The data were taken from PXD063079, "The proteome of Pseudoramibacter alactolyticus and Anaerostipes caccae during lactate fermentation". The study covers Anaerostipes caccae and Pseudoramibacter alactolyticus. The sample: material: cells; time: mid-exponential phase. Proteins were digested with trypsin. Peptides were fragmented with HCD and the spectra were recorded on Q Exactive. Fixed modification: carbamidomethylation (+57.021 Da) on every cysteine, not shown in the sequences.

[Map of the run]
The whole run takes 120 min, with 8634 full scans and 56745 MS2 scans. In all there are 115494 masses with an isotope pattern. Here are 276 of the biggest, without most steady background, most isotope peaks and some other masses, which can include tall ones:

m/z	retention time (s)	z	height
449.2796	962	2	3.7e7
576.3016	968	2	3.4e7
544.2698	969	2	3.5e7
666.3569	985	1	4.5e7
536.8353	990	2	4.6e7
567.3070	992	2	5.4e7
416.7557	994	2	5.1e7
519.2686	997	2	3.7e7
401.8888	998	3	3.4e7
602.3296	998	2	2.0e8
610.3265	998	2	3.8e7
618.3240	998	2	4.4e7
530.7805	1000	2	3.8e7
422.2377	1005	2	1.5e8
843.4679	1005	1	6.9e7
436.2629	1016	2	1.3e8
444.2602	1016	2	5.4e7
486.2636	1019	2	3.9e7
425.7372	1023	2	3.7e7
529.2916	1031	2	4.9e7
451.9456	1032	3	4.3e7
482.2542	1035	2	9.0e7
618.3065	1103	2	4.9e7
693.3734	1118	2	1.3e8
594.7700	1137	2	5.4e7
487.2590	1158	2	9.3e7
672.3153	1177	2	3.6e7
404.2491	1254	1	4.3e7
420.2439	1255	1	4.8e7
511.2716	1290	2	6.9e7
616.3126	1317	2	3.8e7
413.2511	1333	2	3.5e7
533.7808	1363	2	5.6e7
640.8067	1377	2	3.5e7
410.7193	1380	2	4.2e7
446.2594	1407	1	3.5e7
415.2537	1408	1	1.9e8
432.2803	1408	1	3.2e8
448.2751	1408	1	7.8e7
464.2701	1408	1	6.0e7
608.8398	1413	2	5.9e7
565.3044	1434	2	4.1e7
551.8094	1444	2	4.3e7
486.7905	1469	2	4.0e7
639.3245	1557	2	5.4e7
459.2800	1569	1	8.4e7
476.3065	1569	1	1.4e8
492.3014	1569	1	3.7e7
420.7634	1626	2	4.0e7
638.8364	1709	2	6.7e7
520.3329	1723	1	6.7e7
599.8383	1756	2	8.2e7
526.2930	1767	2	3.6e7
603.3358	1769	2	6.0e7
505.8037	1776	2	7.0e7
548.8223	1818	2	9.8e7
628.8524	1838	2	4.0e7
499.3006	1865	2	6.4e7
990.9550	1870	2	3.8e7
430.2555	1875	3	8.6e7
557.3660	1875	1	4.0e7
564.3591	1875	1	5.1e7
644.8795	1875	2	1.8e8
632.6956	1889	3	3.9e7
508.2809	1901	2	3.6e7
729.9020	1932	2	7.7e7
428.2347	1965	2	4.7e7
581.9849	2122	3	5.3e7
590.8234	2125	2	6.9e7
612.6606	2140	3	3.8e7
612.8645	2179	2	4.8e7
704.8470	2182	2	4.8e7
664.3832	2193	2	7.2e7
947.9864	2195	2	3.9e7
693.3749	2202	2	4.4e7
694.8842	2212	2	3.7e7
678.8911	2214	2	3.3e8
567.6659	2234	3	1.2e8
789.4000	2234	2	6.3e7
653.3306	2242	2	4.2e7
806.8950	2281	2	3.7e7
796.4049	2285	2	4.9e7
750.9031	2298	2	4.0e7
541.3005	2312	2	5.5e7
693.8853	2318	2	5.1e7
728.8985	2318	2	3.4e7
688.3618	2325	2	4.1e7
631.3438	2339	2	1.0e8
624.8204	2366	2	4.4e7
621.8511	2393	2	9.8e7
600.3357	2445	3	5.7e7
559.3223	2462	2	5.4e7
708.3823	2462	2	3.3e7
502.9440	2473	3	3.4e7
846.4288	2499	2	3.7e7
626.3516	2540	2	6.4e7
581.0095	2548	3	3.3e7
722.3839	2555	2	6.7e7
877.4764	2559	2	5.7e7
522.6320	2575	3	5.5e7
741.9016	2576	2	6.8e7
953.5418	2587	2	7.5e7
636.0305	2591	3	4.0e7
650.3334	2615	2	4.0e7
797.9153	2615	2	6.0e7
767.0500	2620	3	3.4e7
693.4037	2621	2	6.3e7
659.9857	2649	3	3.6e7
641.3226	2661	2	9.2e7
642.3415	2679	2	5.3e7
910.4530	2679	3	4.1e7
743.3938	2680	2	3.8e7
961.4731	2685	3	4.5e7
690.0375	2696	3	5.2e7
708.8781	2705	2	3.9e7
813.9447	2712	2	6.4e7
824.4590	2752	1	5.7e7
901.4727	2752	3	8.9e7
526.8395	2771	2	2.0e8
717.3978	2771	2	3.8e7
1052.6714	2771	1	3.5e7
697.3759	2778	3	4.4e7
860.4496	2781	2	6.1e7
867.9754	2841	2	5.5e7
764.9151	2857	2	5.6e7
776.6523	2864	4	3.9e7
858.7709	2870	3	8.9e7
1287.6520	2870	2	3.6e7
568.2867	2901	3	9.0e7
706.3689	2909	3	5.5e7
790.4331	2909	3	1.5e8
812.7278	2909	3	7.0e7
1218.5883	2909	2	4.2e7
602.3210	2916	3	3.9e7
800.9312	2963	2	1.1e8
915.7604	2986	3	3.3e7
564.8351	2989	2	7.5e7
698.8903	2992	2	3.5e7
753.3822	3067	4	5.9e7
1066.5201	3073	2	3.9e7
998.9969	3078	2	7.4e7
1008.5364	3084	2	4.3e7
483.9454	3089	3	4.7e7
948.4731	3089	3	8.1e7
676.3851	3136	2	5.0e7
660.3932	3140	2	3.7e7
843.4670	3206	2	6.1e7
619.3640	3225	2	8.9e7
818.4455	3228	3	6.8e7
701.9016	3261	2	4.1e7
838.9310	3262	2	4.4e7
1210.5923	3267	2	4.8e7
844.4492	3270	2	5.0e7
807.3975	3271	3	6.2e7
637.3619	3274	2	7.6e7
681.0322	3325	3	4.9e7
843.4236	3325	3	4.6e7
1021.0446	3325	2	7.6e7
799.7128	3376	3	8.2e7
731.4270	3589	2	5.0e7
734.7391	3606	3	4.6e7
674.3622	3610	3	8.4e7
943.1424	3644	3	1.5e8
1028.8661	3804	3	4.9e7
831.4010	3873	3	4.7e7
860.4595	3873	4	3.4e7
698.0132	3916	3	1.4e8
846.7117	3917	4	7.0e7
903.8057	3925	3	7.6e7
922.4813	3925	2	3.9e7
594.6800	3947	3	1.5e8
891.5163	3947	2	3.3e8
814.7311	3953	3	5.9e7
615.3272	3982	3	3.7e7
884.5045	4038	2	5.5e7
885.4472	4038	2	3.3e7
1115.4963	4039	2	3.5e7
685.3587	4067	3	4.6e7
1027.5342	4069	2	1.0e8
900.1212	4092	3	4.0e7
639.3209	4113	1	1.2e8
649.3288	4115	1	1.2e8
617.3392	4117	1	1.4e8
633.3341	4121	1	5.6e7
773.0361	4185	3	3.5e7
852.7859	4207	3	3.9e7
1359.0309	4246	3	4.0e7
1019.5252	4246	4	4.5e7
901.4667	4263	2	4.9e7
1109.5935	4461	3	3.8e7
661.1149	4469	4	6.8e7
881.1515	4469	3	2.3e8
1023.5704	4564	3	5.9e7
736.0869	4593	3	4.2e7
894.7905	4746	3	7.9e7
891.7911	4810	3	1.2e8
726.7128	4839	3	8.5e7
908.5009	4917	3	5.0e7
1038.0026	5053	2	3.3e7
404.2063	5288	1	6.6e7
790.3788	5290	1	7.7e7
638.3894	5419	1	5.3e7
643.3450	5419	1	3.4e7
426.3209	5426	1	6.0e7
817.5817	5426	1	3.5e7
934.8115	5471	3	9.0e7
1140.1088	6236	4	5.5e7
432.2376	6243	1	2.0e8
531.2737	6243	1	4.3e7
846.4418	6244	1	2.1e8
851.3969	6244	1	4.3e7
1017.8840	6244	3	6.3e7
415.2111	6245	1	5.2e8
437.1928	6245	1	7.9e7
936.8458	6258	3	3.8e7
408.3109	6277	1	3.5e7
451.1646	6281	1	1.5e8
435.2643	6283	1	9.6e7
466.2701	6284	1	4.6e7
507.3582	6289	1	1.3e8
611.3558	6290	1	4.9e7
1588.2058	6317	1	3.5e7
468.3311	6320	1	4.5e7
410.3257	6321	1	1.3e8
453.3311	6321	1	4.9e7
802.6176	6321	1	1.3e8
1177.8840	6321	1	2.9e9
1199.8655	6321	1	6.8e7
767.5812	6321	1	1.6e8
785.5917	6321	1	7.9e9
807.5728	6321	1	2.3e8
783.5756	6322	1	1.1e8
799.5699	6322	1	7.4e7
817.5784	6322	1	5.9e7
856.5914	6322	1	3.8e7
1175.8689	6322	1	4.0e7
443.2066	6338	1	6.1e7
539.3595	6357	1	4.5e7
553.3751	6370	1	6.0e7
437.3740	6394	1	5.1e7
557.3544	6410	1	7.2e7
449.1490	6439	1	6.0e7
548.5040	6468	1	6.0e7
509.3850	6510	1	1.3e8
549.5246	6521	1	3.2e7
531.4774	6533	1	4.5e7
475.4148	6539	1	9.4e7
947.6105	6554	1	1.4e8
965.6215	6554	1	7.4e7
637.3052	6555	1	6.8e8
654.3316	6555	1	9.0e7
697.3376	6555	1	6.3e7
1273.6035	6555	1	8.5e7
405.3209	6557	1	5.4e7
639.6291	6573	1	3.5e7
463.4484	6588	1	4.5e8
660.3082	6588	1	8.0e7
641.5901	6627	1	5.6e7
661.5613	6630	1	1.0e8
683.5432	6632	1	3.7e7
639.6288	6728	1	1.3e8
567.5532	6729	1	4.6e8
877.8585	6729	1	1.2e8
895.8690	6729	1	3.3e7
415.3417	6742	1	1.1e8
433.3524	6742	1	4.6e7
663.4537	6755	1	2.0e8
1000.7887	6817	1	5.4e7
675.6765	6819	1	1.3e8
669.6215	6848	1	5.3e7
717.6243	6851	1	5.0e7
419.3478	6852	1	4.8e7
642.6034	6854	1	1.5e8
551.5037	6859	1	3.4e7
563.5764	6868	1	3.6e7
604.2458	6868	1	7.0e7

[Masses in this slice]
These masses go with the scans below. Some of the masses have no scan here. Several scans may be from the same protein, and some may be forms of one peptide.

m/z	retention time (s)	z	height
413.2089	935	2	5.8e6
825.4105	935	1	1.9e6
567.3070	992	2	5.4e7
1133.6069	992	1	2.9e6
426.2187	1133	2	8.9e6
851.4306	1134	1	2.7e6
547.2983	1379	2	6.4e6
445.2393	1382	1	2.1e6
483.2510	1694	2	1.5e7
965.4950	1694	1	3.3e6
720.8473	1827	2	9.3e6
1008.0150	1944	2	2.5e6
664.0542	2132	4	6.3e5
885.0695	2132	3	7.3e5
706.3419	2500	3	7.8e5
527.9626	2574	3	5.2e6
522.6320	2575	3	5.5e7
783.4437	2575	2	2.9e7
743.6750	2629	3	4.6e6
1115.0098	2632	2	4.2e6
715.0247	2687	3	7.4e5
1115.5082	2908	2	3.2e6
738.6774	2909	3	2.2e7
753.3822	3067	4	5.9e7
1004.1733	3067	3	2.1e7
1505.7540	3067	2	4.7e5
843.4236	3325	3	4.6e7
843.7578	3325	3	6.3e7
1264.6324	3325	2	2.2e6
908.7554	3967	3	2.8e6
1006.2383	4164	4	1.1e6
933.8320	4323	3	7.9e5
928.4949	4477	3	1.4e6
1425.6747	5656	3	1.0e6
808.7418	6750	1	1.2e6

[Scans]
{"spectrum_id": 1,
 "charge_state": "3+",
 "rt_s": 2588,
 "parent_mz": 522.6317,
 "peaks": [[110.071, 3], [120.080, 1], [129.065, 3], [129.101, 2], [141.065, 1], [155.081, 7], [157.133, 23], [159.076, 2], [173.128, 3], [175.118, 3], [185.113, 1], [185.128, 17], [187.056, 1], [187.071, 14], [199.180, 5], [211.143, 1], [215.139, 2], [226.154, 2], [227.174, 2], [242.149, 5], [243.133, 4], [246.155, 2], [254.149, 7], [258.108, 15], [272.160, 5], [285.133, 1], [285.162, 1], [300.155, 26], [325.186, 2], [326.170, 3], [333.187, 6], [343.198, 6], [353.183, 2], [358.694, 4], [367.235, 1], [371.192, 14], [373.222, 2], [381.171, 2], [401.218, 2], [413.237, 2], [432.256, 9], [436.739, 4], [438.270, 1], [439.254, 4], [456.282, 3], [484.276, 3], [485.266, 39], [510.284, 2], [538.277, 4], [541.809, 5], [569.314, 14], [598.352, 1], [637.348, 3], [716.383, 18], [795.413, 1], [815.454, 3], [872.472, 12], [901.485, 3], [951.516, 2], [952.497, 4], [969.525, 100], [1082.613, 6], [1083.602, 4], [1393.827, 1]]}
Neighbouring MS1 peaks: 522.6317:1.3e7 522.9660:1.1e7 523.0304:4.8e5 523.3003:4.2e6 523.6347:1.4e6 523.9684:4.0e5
Annotation:
175.12	y1
246.16	y2
333.19	y3
432.26	y4
569.31	y5
285.16	y5++
716.38	y6
358.69	y6++
815.45	y7
872.47	y8
436.74	y8++
969.53	y9
485.27	y9++
1082.61	y10
541.81	y10++
598.35	y11++
185.13	b2
242.15	b3
371.19	b4
484.28	b5
951.52	y9-H2O
952.50	y9-NH3
353.18	b4-H2O
157.13	a2
343.20	a4
456.28	a5
129.07	int(AG)
141.07	int(SA-H2O)
155.08	int(PG)
159.08	int(SA)
187.07	int(GE)
199.18	int(LL-CO)
211.14	int(LP)
215.14	int(EL-CO)
227.17	int(LL)
243.13	int(EL)
254.15	int(PGV)
258.11	int(AGE)
285.13	int(FH)
300.16	int(GEL)
367.24	int(LPGV)
401.22	int(PGVF)
413.24	int(GELL)
538.28	int(PGVFH)
637.35	int(PGVFHV)
110.07	H immonium
120.08	F immonium
Assignment: IAGELLPGVFHVSAR
Confidence in the match: very strong
Next best: n/a
From: Pyruvate:ferredoxin oxidoreductase (nifJ, E6MEU9)

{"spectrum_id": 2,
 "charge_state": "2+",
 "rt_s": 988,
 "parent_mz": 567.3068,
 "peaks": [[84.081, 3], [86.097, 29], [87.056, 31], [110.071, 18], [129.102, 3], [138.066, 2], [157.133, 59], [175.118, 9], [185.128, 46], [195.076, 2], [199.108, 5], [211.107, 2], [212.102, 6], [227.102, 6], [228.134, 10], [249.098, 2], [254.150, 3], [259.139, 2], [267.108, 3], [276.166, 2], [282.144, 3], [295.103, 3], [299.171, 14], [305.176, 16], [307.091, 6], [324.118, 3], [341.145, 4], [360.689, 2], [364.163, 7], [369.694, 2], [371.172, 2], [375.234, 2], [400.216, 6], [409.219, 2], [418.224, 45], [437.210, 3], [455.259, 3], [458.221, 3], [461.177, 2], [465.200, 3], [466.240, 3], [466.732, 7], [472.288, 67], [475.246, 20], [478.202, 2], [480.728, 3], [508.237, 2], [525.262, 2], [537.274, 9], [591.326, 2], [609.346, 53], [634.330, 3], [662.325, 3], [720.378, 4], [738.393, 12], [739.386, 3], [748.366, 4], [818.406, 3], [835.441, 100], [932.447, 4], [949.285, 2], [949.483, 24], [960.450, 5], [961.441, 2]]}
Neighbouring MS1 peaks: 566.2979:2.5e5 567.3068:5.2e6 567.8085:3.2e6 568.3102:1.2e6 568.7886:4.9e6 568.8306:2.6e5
Annotation:
175.12	y1
276.17	y2
375.23	y3
472.29	y4
609.35	y5
305.18	y5++
738.39	y6
369.69	y6++
835.44	y7
418.22	y7++
949.48	y8
475.25	y8++
185.13	b2
299.17	b3
525.26	b5
662.33	b6
259.14	y2-NH3
455.26	y4-NH3
720.38	y6-H2O
360.69	y6-H2O++
409.22	y7-H2O++
466.24	y8-H2O++
466.73	y8-NH3++
282.14	b3-NH3
508.24	b5-NH3
157.13	a2
634.33	a6
199.11	int(PE-CO)
212.10	int(NP)
227.10	int(PE)
228.13	int(LN)
249.10	int(EH-H2O)
267.11	int(EH)
341.15	int(NPE)
364.16	int(PEH)
478.20	int(NPEH)
86.10	L/I immonium
87.06	N immonium
110.07	H immonium
Assignment: ALNPEHPVTR
Confidence in the match: very strong
Next best: n/a
From: Pyruvate:ferredoxin oxidoreductase (nifJ, E6MEU9)

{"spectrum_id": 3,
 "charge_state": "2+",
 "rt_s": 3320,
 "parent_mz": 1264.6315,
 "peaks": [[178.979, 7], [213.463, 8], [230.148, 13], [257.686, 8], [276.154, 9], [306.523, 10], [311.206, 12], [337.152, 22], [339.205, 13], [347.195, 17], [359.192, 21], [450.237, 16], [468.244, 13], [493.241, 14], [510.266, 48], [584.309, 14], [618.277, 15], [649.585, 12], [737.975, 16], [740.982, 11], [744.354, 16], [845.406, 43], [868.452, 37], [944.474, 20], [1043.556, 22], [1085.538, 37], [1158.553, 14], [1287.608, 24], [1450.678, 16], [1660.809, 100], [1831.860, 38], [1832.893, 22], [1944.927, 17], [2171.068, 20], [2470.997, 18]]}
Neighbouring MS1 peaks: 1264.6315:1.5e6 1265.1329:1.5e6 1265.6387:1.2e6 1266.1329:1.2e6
Annotation:
276.15	y2
347.20	y3
510.27	y4
744.35	y6
845.41	y7
944.47	y8
1043.56	y9
1158.55	y10
1287.61	y11
1450.68	y12
1660.81	y14
1831.86	y16
1944.93	y17
1085.54	y20++
230.15	b2
359.19	b3
584.31	b6
868.45	b9
339.21	int(PGAL)
618.28	int(PLYED)
Assignment: TKEPGALGNPLYEDVVTSFYAEK
Confidence in the match: very strong
Next best: n/a
From: Pyruvate:ferredoxin oxidoreductase (nifJ, E6MEU9)

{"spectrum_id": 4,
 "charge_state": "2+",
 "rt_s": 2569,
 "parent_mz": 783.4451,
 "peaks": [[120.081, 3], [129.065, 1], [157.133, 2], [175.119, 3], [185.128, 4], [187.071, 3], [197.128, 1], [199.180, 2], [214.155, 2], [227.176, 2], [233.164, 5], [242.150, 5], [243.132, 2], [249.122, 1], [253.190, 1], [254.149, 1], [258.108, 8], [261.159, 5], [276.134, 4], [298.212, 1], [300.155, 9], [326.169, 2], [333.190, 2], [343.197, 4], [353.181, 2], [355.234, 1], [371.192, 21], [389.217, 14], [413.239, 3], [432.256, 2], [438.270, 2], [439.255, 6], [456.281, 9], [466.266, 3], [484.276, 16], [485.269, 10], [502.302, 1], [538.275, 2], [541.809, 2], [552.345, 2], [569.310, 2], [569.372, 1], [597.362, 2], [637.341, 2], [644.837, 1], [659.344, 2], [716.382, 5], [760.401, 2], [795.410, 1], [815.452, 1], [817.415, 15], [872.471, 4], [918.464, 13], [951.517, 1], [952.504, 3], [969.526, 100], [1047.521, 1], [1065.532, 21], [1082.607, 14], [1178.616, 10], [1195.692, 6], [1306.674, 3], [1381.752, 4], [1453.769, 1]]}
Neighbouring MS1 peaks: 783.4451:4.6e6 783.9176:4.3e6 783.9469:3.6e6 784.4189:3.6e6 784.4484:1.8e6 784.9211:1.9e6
The same neutral mass as scan 1, in a different charge state and at about the same time. Recurring here: scan 1's y5, y6, y7, y8, y9, y9++, y10 and y10++.
Annotation:
175.12	y1
333.19	y3
432.26	y4
569.31	y5
716.38	y6
815.45	y7
872.47	y8
969.53	y9
485.27	y9++
1082.61	y10
541.81	y10++
1195.69	y11
1381.75	y13
185.13	b2
242.15	b3
371.19	b4
484.28	b5
597.36	b6
951.52	y9-H2O
952.50	y9-NH3
353.18	b4-H2O
466.27	b5-H2O
157.13	a2
214.16	a3
343.20	a4
456.28	a5
129.07	int(AG)
187.07	int(GE)
199.18	int(LL-CO)
227.18	int(LL)
243.13	int(EL)
254.15	int(PGV)
258.11	int(AGE)
300.16	int(GEL)
413.24	int(GELL)
538.28	int(PGVFH)
637.34	int(PGVFHV)
120.08	F immonium
Assignment: IAGELLPGVFHVSAR
Confidence in the match: very strong
Next best: n/a
From: Pyruvate:ferredoxin oxidoreductase (nifJ, E6MEU9)

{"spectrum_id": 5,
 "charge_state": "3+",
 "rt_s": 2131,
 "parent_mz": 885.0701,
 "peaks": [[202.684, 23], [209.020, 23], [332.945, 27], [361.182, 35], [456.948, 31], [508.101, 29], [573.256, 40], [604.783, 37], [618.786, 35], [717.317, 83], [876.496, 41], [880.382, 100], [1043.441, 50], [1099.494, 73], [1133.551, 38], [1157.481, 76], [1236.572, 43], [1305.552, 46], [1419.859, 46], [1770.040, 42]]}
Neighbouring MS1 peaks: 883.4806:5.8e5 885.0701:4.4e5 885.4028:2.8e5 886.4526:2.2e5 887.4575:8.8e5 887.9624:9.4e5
Annotation:
361.18	y3
573.26	y5
717.32	y7
880.38	y8
1043.44	y9
1157.48	y10
1099.49	b9
1236.57	b10
618.79	b10++
Assignment: ISEYTGREYHLFNYYGSPDADR
Confidence in the match: strong
Next best: n/a
From: Pyruvate:ferredoxin oxidoreductase (nifJ, E6MEU9)

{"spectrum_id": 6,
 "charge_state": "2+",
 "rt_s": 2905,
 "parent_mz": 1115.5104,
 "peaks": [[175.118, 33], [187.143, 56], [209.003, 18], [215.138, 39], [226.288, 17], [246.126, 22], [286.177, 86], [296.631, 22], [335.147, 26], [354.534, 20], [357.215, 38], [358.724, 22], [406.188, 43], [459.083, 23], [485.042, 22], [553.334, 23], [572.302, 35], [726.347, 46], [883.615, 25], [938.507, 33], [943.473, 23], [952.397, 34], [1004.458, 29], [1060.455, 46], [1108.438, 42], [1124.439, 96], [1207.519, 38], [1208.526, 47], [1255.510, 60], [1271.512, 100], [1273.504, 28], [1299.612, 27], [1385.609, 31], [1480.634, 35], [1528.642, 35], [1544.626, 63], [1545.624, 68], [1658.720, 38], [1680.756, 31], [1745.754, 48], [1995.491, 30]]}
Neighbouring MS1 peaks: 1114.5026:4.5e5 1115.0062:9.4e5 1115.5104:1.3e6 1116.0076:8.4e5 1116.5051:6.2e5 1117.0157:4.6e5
Annotation:
175.12	y1
335.15	y2
406.19	y3
952.40	y8
1124.44	y10
1271.51	y11
1544.63	y13
215.14	b2
286.18	b3
357.22	b4
572.30	b6
1207.52	y11-CH4SO
1480.63	y13-CH4SO
187.14	a2
1208.53	y11-CH4SO isotope
1545.62	y13 isotope
Assignment: TLAAQSLCIFGDQGDVM[Oxidation]ACR via the M+1 peak
Confidence in the match: very strong
Next best: n/a
From: Pyruvate:ferredoxin oxidoreductase (nifJ, E6MEU9)

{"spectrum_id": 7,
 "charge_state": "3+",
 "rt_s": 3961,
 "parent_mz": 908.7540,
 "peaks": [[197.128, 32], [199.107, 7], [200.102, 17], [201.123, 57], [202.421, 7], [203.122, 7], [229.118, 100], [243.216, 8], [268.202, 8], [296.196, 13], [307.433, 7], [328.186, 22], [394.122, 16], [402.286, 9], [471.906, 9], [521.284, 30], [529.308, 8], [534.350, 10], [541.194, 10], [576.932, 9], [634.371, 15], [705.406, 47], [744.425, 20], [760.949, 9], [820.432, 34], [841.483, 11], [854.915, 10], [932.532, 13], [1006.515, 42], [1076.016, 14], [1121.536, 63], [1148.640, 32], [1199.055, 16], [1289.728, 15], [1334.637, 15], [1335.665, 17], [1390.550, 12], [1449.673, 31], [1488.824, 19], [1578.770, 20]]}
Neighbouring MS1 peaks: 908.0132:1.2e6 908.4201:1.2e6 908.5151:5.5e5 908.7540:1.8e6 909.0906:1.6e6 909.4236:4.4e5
Annotation:
521.28	y4
634.37	y5
705.41	y6
820.43	y7
1006.52	y8
1121.54	y9
1334.64	y11
1449.67	y12
229.12	b2
328.19	b3
201.12	a2
200.10	int(QA)
394.12	int(DYD)
541.19	int(DYDF)
Assignment: VEVMDYDFFKDNVDWDAIQAFR via the M+1 peak
Confidence in the match: strong
Next best: n/a
From: Pyruvate:ferredoxin oxidoreductase (nifJ, E6MEU9)

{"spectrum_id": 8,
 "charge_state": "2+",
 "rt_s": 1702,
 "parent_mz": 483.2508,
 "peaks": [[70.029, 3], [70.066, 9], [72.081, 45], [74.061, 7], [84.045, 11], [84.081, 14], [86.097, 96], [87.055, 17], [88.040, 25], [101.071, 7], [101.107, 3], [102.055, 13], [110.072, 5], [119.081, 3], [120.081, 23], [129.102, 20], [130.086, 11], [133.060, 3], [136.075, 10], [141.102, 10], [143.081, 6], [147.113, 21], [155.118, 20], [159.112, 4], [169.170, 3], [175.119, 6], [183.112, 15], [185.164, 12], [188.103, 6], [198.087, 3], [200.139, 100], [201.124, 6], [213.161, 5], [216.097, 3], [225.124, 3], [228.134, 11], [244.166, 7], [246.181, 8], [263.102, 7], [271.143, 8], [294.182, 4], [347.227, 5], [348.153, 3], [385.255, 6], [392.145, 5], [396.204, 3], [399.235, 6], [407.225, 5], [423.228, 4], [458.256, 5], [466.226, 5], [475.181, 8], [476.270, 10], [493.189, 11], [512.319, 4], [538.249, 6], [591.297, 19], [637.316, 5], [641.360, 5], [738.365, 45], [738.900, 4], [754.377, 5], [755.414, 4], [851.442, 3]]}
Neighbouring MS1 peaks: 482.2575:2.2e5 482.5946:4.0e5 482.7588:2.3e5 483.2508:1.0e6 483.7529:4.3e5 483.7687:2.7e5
Annotation:
147.11	y1
246.18	y2
347.23	y3
476.27	y4
591.30	y5
738.37	y6
851.44	y7
228.13	b2
129.10	y1-H2O
130.09	y1-NH3
458.26	y4-H2O
87.06	a1
200.14	a2
183.11	int(TV-H2O)
201.12	int(TV)
263.10	int(FD)
392.15	int(FDE)
493.19	int(FDET)
72.08	V immonium
74.06	T immonium
84.05	E-H2O immonium
84.08	K-NH3 immonium
86.10	L/I immonium
88.04	D immonium
101.11	K immonium
102.06	E immonium
120.08	F immonium
Assignment: NIFDETVK
Confidence in the match: very strong
Next best: n/a
From: Pyruvate:ferredoxin oxidoreductase (nifJ, E6MEU9)

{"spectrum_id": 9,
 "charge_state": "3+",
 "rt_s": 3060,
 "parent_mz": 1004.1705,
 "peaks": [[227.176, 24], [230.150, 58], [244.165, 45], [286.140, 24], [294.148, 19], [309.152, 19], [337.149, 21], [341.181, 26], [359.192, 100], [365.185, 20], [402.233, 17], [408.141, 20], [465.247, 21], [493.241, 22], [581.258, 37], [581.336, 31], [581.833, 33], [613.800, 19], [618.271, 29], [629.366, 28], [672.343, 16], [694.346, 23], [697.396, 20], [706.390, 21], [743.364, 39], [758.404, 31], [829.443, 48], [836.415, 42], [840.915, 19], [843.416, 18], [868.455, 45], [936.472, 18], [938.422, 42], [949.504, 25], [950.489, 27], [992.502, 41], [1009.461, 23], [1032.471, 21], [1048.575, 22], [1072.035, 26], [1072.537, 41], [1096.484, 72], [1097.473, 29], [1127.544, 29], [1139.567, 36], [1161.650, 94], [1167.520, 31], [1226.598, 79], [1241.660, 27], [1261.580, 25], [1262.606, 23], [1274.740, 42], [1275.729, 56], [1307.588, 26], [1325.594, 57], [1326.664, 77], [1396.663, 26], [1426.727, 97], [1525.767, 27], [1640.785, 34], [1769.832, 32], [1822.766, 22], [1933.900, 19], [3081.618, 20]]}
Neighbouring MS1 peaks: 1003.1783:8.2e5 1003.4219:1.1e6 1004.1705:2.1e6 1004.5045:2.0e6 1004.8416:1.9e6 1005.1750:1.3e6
Compared with scan 3, this peptide measures about 482.24 Da heavier. Recurring here: that scan's b2, b3 and b9. Moved by the same mass: scan 3's y2 to 758.40 (y6 here), y3 to 829.44 (y7 here), y4 to 992.50 (y8 here), y6 to 1226.60 (y10 here), y8 to 1426.73 (y12 here).
Annotation:
244.17	y2
629.37	y5
758.40	y6
829.44	y7
992.50	y8
1139.57	y9
1226.60	y10
613.80	y10++
1426.73	y12
1525.77	y13
1640.79	y14
1769.83	y15
1072.04	y18++
1326.66	y24++
230.15	b2
359.19	b3
697.40	b7
868.46	b9
1241.66	b12
743.36	b14++
936.47	b18++
341.18	b3-H2O
408.14	int(YED)
1072.54	y18++ isotope
Assignment: TKEPGALGNPLYEDVVTSFYAEKEQPK
Confidence in the match: very strong
Next best: n/a
From: Pyruvate:ferredoxin oxidoreductase (nifJ, E6MEU9)

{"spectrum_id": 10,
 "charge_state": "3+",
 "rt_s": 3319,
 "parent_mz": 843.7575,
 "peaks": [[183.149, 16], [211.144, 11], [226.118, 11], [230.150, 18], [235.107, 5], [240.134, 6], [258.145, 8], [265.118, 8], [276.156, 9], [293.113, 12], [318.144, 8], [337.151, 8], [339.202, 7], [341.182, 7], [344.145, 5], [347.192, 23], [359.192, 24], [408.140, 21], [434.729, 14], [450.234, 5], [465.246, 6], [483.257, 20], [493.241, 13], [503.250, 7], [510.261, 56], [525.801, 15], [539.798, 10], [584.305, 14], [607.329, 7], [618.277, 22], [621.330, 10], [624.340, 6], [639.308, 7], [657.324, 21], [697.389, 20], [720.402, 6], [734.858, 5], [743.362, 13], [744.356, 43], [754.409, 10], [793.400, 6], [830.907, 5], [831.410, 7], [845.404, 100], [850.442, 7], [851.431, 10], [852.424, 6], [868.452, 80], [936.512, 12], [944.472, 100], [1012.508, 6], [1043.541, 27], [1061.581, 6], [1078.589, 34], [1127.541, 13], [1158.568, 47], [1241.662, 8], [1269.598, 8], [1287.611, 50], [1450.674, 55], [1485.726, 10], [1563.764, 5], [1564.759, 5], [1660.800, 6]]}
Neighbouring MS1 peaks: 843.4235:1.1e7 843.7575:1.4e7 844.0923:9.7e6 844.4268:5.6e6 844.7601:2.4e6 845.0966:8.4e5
Annotation:
276.16	y2
347.19	y3
510.26	y4
657.32	y5
744.36	y6
845.40	y7
944.47	y8
1043.54	y9
1158.57	y10
1287.61	y11
1450.67	y12
1563.76	y13
1660.80	y14
830.91	y14++
230.15	b2
359.19	b3
584.31	b6
697.39	b7
754.41	b8
868.45	b9
434.73	b9++
483.26	b10++
1078.59	b11
539.80	b11++
1241.66	b12
621.33	b12++
1485.73	b14
743.36	b14++
258.15	y2-H2O
639.31	y5-H2O
1269.60	y11-H2O
341.18	b3-H2O
850.44	b9-H2O
851.43	b9-NH3
734.86	b14-NH3++
183.15	int(PL-CO)
211.14	int(PL)
226.12	int(PGA)
235.11	int(SF)
265.12	int(YE-CO)
293.11	int(YE)
339.20	int(PGAL)
344.15	int(EDV)
408.14	int(YED)
503.25	int(PLYE)
618.28	int(PLYED)
831.41	y14++ isotope
1564.76	y13 isotope
Assignment: TKEPGALGNPLYEDVVTSFYAEK via the M+1 peak
Confidence in the match: very strong
Next best: n/a
From: Pyruvate:ferredoxin oxidoreductase (nifJ, E6MEU9)

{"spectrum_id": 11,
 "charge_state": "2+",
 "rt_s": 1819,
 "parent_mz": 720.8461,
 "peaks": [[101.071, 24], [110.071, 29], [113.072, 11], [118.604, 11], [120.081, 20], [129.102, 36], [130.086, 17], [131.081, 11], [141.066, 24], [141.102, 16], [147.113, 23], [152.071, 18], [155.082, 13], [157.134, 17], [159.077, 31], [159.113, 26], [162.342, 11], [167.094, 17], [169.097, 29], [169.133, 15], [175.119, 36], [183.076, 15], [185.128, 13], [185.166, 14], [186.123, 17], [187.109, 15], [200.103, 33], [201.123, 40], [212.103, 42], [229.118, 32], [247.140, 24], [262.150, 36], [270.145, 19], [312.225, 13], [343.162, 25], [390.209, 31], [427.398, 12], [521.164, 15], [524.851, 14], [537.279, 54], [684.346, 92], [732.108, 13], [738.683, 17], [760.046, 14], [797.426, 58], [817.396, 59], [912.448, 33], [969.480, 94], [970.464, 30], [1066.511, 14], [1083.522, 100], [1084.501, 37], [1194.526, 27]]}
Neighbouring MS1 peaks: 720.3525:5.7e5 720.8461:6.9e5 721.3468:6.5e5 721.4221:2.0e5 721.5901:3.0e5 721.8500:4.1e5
Annotation:
175.12	y1
262.15	y2
390.21	y3
537.28	y4
684.35	y5
797.43	y6
912.45	y7
969.48	y8
1083.52	y9
159.08	b2
141.07	b2-H2O
212.10	b3-H2O
131.08	a2
200.10	int(AQ)
201.12	int(DI-CO)
229.12	int(DI)
101.07	Q immonium
120.08	F immonium
Assignment: GTAQNGDIFFQSR
Confidence in the match: very strong
Next best: n/a
From: Pyruvate:ferredoxin oxidoreductase (nifJ, E6MEU9)

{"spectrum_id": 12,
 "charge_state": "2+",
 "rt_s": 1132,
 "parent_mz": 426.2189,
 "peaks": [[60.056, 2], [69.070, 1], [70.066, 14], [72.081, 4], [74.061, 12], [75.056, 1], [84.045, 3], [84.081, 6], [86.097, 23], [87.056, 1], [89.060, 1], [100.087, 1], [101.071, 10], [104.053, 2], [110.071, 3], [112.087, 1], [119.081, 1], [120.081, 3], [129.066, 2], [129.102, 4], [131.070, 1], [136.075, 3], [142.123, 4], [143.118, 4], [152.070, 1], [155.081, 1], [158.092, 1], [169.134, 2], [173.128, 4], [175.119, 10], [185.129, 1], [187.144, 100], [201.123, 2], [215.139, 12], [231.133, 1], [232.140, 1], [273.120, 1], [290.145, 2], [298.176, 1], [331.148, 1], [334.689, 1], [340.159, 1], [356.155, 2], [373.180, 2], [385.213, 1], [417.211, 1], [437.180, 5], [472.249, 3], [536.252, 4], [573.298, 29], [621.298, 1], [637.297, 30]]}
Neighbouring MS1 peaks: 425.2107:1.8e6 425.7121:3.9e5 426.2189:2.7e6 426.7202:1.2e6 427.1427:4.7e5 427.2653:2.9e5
Annotation:
175.12	y1
290.15	y2
437.18	y3
536.25	y4
637.30	y5
215.14	b2
158.09	y1-NH3
273.12	y2-NH3
373.18	y3-CH4SO
472.25	y4-CH4SO
573.30	y5-CH4SO
298.18	b3-H2O
74.06	a1
187.14	a2
417.21	precursor-H2O++
173.13	int(TV-CO)
201.12	int(TV)
72.08	V immonium
86.10	L/I immonium
104.05	M immonium
112.09	R-NH3 immonium
Assignment: TITVM[Oxidation]DR
Confidence in the match: very strong
Next best: n/a
From: Pyruvate:ferredoxin oxidoreductase (nifJ, E6MEU9)

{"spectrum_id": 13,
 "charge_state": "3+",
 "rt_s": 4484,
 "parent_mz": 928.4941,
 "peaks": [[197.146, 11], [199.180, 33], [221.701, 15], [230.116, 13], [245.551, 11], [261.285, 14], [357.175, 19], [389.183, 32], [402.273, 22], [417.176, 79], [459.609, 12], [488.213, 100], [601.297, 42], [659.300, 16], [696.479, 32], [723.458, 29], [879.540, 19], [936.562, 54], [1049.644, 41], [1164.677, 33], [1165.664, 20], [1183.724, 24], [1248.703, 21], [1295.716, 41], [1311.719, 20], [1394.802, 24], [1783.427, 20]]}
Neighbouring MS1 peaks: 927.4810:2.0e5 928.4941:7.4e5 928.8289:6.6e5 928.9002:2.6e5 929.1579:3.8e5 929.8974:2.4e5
Annotation:
402.27	y4
723.46	y7
879.54	y9
936.56	y10
1049.64	y11
1164.68	y12
1295.72	y13
1394.80	y14
230.12	b2
417.18	b4-NH3
488.21	b5-NH3
601.30	b6-NH3
357.18	int(VQE)
Assignment: QTGFALLASGSVQEVMDIGGVAHLAAIK
Confidence in the match: strong
Next best: n/a
From: Pyruvate:ferredoxin oxidoreductase (nifJ, E6MEU9)

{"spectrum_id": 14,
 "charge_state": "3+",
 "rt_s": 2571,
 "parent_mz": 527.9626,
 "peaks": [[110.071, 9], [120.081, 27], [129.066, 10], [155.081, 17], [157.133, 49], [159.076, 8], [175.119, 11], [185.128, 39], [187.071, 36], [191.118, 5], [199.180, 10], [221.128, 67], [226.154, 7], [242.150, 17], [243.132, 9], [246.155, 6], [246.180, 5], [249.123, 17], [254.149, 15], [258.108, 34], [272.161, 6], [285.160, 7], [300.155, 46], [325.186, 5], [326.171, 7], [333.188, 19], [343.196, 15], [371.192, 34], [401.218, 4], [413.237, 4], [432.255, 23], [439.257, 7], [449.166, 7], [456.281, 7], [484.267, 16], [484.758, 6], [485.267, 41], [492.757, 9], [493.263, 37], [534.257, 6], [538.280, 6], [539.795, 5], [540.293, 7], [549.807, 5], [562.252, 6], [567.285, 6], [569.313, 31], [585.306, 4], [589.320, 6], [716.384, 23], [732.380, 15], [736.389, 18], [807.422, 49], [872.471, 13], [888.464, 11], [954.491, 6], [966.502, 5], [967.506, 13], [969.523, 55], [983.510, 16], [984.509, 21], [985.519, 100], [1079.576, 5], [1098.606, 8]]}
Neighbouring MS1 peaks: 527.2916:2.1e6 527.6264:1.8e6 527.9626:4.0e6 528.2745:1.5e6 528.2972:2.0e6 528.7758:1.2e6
Relative to scan 4, the neutral mass is about 15.99 Da heavier. The peaks in common include that scan's b3, b4, y1, y3, y4, y5, y6 and y8. Shifted by that mass, divided by the ion's charge: that scan's y9 to 985.52, y9++ to 493.26, y10 to 1098.61, y10++ to 549.81.
Annotation:
175.12	y1
246.16	y2
333.19	y3
432.26	y4
569.31	y5
285.16	y5++
716.38	y6
872.47	y8
985.52	y9
493.26	y9++
1098.61	y10
549.81	y10++
185.13	b2
242.15	b3
371.19	b4
967.51	y9-H2O
157.13	a2
343.20	a4
129.07	int(AG)
159.08	int(SA)
187.07	int(GE)
243.13	int(EL)
258.11	int(AGE)
300.16	int(GEL)
413.24	int(GELL)
110.07	H immonium
120.08	F immonium
Assignment: IAGELLP[Oxidation]GVFHVSAR
Confidence in the match: moderate
Next best: n/a
From: Pyruvate:ferredoxin oxidoreductase (nifJ, E6MEU9), if the peptide is right

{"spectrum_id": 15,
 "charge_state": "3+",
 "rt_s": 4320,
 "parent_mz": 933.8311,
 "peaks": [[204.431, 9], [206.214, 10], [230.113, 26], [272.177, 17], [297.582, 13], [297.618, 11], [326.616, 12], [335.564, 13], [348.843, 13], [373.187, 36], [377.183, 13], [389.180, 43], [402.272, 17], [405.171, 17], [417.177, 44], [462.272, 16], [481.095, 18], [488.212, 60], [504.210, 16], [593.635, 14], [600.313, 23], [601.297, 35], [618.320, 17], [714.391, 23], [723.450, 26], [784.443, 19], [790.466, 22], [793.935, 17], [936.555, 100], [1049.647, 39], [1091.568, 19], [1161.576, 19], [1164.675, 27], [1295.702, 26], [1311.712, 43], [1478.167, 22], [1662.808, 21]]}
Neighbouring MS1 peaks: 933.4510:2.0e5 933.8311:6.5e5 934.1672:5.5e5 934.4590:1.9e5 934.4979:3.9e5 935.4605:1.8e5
Relative to scan 13, the neutral mass is about 16.01 Da heavier. The peaks in common include scan 13's b2, y4, y7, y10, y11 and y12. Shifted by that mass: that scan's y13 to 1311.71.
Annotation:
402.27	y4
723.45	y7
936.56	y10
1049.65	y11
1164.68	y12
1311.71	y13
1091.57	y22++
230.11	b2
618.32	b6
417.18	b4-NH3
488.21	b5-NH3
600.31	b6-H2O
601.30	b6-NH3
714.39	b7-NH3
784.44	b8-H2O
377.18	int(TGFA)
504.21	int(QEVM[Oxidation])
Assignment: QTGFALLASGSVQEVM[Oxidation]DIGGVAHLAAIK
Confidence in the match: strong
Next best: n/a
From: Pyruvate:ferredoxin oxidoreductase (nifJ, E6MEU9)

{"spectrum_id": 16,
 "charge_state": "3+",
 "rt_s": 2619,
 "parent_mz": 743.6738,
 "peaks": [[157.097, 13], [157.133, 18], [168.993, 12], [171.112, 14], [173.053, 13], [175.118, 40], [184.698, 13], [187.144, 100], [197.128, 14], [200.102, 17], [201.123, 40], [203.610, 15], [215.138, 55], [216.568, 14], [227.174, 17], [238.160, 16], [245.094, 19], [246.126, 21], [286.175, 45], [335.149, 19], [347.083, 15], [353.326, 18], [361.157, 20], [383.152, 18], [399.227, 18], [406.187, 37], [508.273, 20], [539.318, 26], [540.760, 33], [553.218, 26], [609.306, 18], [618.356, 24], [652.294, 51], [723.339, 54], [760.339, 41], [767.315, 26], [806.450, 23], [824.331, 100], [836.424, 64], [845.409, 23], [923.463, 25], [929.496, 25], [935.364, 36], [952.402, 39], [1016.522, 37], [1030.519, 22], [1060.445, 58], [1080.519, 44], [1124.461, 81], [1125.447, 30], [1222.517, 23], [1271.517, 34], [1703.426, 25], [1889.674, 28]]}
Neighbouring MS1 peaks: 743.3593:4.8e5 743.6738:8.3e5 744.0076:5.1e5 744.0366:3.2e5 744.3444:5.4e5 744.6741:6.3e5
Annotation:
175.12	y1
335.15	y2
406.19	y3
553.22	y4
652.29	y5
767.32	y6
824.33	y7
952.40	y8
1124.46	y10
1271.52	y11
215.14	b2
286.18	b3
845.41	b8
760.34	y7-CH4SO
935.36	y8-NH3
1060.45	y10-CH4SO
197.13	b2-H2O
187.14	a2
200.10	int(AQ)
201.12	int(SL)
Assignment: TLAAQSLCIFGDQGDVM[Oxidation]ACR
Confidence in the match: very strong
Next best: n/a
From: Pyruvate:ferredoxin oxidoreductase (nifJ, E6MEU9)

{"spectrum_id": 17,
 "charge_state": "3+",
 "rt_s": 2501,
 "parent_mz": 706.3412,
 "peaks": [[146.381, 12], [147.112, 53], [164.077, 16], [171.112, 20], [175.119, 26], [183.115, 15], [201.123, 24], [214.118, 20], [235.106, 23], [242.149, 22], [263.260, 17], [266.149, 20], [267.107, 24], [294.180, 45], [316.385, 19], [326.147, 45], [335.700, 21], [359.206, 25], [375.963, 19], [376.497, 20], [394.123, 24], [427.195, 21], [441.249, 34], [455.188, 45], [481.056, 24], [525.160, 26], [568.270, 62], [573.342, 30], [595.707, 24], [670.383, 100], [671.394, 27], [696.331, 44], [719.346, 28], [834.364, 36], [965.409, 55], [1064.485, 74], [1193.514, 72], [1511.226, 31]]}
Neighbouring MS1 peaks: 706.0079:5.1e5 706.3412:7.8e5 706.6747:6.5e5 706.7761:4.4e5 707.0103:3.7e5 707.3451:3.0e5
Annotation:
147.11	y1
294.18	y2
441.25	y3
719.35	y5
834.36	y6
965.41	y7
1064.49	y8
1193.51	y9
326.15	b3
455.19	b4
568.27	b5
696.33	b6
427.20	a4
242.15	int(IQ)
267.11	int(HE)
394.12	int(DYD)
525.16	int(MDYD)
Assignment: TSHEIQKVEVMDYDFFK via the M+1 peak
Confidence in the match: very strong
Next best: n/a
From: Pyruvate:ferredoxin oxidoreductase (nifJ, E6MEU9)

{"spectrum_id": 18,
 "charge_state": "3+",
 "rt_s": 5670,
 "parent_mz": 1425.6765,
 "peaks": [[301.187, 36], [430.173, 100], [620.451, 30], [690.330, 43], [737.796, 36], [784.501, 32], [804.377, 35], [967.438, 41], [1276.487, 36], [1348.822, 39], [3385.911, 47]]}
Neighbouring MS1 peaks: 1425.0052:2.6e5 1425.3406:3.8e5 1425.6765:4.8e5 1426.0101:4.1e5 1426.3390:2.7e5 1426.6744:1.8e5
Annotation:
430.17	b3
690.33	b5
804.38	b6
967.44	b7
301.19	y3-CH4SO
Assignment: EYHLFNYYGSPDADRITIAMGSITDTIEETIDYLM[Oxidation]AK via the M+2 peak
Confidence in the match: very weak
Next best: EYHLFNYYGSPDADRITIAM[Oxidation]GSITDTIEETIDYLMAK via the M+2 peak [very weak]
From: Pyruvate:ferredoxin oxidoreductase (nifJ, E6MEU9), if the peptide is right

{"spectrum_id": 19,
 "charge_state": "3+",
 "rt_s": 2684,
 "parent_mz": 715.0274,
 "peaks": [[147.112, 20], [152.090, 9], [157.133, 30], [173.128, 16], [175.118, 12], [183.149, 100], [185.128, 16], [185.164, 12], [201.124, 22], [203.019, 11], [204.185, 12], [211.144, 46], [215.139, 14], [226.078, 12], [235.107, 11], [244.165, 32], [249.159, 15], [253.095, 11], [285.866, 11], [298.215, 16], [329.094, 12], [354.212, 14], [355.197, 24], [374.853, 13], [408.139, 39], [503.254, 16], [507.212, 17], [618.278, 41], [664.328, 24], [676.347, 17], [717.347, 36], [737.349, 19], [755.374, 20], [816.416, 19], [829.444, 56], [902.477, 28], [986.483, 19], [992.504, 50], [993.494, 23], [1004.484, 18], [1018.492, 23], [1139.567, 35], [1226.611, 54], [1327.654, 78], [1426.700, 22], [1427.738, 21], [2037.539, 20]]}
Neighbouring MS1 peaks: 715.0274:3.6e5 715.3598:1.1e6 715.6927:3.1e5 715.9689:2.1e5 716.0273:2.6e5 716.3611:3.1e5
Compared with scan 9, the neutral mass is about 867.43 Da lighter. Shared peaks include that scan's y2, y7, y8, y9, y10 and y12.
Annotation:
147.11	y1
244.17	y2
829.44	y7
992.50	y8
1139.57	y9
1226.61	y10
1327.65	y11
664.33	y11++
1426.70	y12
211.14	b2
503.25	b4
618.28	b5
717.35	b6
816.42	b7
1004.48	b9
354.21	y3-H2O
355.20	y3-NH3
986.48	b9-H2O
183.15	a2
173.13	int(VT-CO)
201.12	int(VT)
235.11	int(SF)
408.14	int(YED)
Assignment: PLYEDVVTSFYAEKEQPK
Confidence in the match: very strong
Next best: n/a
From: Pyruvate:ferredoxin oxidoreductase (nifJ, E6MEU9)

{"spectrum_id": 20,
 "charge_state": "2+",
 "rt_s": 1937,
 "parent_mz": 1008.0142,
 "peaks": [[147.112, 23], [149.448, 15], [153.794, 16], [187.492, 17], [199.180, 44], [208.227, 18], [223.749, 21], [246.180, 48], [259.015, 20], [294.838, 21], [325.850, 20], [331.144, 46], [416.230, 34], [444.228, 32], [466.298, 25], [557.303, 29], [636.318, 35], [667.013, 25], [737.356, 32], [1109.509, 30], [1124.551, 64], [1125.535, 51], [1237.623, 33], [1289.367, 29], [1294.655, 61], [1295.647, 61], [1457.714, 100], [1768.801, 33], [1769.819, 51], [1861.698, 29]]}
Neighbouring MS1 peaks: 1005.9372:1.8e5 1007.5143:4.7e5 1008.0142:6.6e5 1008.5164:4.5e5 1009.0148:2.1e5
Annotation:
147.11	y1
246.18	y2
636.32	y6
737.36	y7
1124.55	y11
1237.62	y12
1294.66	y13
1457.71	y14
444.23	b4
557.30	b5
1769.82	y17-H2O
199.18	a2
416.23	a4
331.14	int(LGC)
1295.65	y13 isotope
Assignment: ILGCIYGLGSKDTTSSDVK via the M+1 peak
Confidence in the match: very strong
Next best: n/a
From: Pyruvate:ferredoxin oxidoreductase (nifJ, E6MEU9)

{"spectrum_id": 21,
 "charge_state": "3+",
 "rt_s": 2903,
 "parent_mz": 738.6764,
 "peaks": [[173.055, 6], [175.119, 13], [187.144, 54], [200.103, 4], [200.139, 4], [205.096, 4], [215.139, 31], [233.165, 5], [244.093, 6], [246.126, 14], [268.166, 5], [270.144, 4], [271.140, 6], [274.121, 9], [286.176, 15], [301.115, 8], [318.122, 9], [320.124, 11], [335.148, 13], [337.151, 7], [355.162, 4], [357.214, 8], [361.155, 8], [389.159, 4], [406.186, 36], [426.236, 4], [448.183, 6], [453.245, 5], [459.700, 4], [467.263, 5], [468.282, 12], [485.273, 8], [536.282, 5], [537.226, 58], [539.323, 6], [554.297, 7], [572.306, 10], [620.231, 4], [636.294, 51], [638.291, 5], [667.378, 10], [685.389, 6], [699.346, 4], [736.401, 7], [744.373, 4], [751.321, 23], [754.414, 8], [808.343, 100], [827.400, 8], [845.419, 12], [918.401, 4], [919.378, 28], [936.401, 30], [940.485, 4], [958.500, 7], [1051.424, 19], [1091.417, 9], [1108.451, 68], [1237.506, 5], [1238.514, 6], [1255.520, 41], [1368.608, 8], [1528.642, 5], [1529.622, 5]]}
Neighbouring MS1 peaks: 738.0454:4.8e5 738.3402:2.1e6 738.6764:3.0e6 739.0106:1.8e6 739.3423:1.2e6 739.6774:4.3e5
Annotation:
175.12	y1
335.15	y2
406.19	y3
537.23	y4
636.29	y5
751.32	y6
808.34	y7
936.40	y8
1051.42	y9
1108.45	y10
1255.52	y11
1368.61	y12
1528.64	y13
215.14	b2
286.18	b3
357.21	b4
485.27	b5
572.31	b6
685.39	b7
845.42	b8
958.50	b9
318.12	y2-NH3
389.16	y3-NH3
919.38	y8-NH3
459.70	y8-H2O++
1091.42	y10-NH3
1237.51	y11-H2O
268.17	b3-H2O
467.26	b5-H2O
554.30	b6-H2O
667.38	b7-H2O
827.40	b8-H2O
940.49	b9-H2O
187.14	a2
173.06	int(GD)
200.10	int(AQ)
205.10	int(FG)
244.09	int(DQ)
246.13	int(LC-CO)
271.14	int(AAQ)
274.12	int(LC)
301.12	int(GDQ)
320.12	int(FGD)
361.16	int(SLC)
448.18	int(FGDQ)
1238.51	y11-H2O isotope
Assignment: TLAAQSLCIFGDQGDVMACR via the M+1 peak
Confidence in the match: very strong
Next best: n/a
From: Pyruvate:ferredoxin oxidoreductase (nifJ, E6MEU9)

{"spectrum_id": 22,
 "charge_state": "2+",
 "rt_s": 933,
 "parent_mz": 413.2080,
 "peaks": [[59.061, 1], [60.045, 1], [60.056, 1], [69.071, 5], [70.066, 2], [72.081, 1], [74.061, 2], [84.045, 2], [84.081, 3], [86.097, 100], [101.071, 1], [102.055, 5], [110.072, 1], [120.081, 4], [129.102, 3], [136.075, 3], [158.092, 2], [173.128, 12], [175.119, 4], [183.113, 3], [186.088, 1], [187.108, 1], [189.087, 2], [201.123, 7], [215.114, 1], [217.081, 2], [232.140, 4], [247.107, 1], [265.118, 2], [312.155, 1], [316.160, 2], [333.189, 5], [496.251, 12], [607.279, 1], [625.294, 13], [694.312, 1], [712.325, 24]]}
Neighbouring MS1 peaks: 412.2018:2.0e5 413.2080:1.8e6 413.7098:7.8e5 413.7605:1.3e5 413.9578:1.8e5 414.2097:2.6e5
Annotation:
175.12	y1
232.14	y2
333.19	y3
496.25	y4
625.29	y5
712.33	y6
201.12	b2
158.09	y1-NH3
215.11	y2-NH3
316.16	y3-NH3
607.28	y5-H2O
694.31	y6-H2O
183.11	b2-H2O
312.16	b3-H2O
173.13	a2
189.09	int(SE-CO)
217.08	int(SE)
247.11	int(YT-H2O)
265.12	int(YT)
60.05	S immonium
74.06	T immonium
84.05	E-H2O immonium
86.10	L/I immonium
102.06	E immonium
136.08	Y immonium
Assignment: ISEYTGR
Confidence in the match: very strong
Next best: n/a
From: Pyruvate:ferredoxin oxidoreductase (nifJ, E6MEU9)

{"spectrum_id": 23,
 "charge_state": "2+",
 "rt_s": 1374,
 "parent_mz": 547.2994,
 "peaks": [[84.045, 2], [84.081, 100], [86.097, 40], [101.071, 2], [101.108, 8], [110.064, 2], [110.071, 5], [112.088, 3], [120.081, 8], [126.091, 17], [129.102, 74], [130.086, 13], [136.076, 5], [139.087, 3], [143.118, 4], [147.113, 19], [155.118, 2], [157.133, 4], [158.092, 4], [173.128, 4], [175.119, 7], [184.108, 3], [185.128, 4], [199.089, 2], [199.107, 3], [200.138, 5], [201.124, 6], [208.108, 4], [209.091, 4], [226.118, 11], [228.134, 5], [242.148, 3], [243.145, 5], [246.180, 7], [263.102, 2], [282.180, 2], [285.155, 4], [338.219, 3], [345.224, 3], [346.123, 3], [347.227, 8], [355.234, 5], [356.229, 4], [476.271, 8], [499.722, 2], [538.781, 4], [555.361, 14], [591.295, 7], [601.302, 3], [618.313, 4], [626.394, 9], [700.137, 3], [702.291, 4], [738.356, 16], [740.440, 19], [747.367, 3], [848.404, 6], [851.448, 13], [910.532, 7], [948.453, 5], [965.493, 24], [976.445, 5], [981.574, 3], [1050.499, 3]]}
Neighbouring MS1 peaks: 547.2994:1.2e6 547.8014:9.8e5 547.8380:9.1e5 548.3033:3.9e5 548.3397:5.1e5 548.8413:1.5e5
Against scan 8, this peptide measures about 128.10 Da heavier. Recurring here: that scan's y1, y2, y3, y4, y5, y6 and y7. Moved by the same mass: scan 8's b2 to 356.23 (b3 here).
Annotation:
147.11	y1
246.18	y2
347.23	y3
476.27	y4
591.30	y5
738.36	y6
851.45	y7
965.49	y8
243.15	b2
356.23	b3
618.31	b5
747.37	b6
848.40	b7
129.10	y1-H2O
130.09	y1-NH3
948.45	y8-NH3
226.12	b2-NH3
338.22	b3-H2O
601.30	b5-NH3
101.11	a1
538.78	precursor-NH3++
346.12	int(DET)
84.05	E-H2O immonium
84.08	K-NH3 immonium
86.10	L/I immonium
120.08	F immonium
Assignment: KNIFDETVK
Confidence in the match: very strong
Next best: n/a
From: Pyruvate:ferredoxin oxidoreductase (nifJ, E6MEU9)

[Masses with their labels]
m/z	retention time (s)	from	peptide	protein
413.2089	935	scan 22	ISEYTGR	nifJ
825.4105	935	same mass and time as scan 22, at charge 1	ISEYTGR	nifJ
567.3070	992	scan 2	ALNPEHPVTR	nifJ
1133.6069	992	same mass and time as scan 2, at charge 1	ALNPEHPVTR	nifJ
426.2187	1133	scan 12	TITVM[Oxidation]DR	nifJ
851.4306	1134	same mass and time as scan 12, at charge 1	TITVM[Oxidation]DR	nifJ
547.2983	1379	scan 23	KNIFDETVK	nifJ
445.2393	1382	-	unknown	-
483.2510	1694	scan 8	NIFDETVK	nifJ
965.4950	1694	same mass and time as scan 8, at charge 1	NIFDETVK	nifJ
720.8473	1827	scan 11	GTAQNGDIFFQSR	nifJ
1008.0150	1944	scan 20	ILGCIYGLGSKDTTSSDVK via the M+1 peak	nifJ
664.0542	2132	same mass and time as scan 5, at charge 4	ISEYTGREYHLFNYYGSPDADR	nifJ
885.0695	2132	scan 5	ISEYTGREYHLFNYYGSPDADR	nifJ
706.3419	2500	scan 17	TSHEIQKVEVMDYDFFK via the M+1 peak	nifJ
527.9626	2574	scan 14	IAGELLP[Oxidation]GVFHVSAR (uncertain)	nifJ, if the peptide is right
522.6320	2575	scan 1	IAGELLPGVFHVSAR	nifJ
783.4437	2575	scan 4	IAGELLPGVFHVSAR	nifJ
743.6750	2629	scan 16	TLAAQSLCIFGDQGDVM[Oxidation]ACR	nifJ
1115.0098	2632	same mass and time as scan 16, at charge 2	TLAAQSLCIFGDQGDVM[Oxidation]ACR	nifJ
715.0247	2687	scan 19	PLYEDVVTSFYAEKEQPK	nifJ
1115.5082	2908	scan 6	TLAAQSLCIFGDQGDVM[Oxidation]ACR via the M+1 peak	nifJ
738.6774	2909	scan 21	TLAAQSLCIFGDQGDVMACR via the M+1 peak	nifJ
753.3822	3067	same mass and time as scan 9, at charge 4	TKEPGALGNPLYEDVVTSFYAEKEQPK	nifJ
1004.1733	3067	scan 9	TKEPGALGNPLYEDVVTSFYAEKEQPK	nifJ
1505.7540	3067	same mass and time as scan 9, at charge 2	TKEPGALGNPLYEDVVTSFYAEKEQPK	nifJ
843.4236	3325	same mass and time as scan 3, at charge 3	TKEPGALGNPLYEDVVTSFYAEK	nifJ
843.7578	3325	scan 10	TKEPGALGNPLYEDVVTSFYAEK via the M+1 peak	nifJ
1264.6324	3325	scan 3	TKEPGALGNPLYEDVVTSFYAEK	nifJ
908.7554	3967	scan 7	VEVMDYDFFKDNVDWDAIQAFR via the M+1 peak	nifJ
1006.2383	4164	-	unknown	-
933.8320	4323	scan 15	QTGFALLASGSVQEVM[Oxidation]DIGGVAHLAAIK	nifJ
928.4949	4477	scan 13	QTGFALLASGSVQEVMDIGGVAHLAAIK	nifJ
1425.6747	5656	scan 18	EYHLFNYYGSPDADRITIAMGSITDTIEETIDYLM[Oxidation]AK via the M+2 peak (only a guess)	nifJ, if the peptide is right
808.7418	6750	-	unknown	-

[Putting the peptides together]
- Scans 1, 2, 3, 4, 5, 6, 7, 8, 9, 10, 11, 12, 13, 15, 16, 17, 19, 20, 21, 22 and 23: 16 peptides of Pyruvate:ferredoxin oxidoreductase (nifJ, E6MEU9). These scans cover residues 54-62, 105-167, 181-209, 212-234, 255-276 and 328-380 of its 1175 residues. Scans 14 and 18 may belong here too.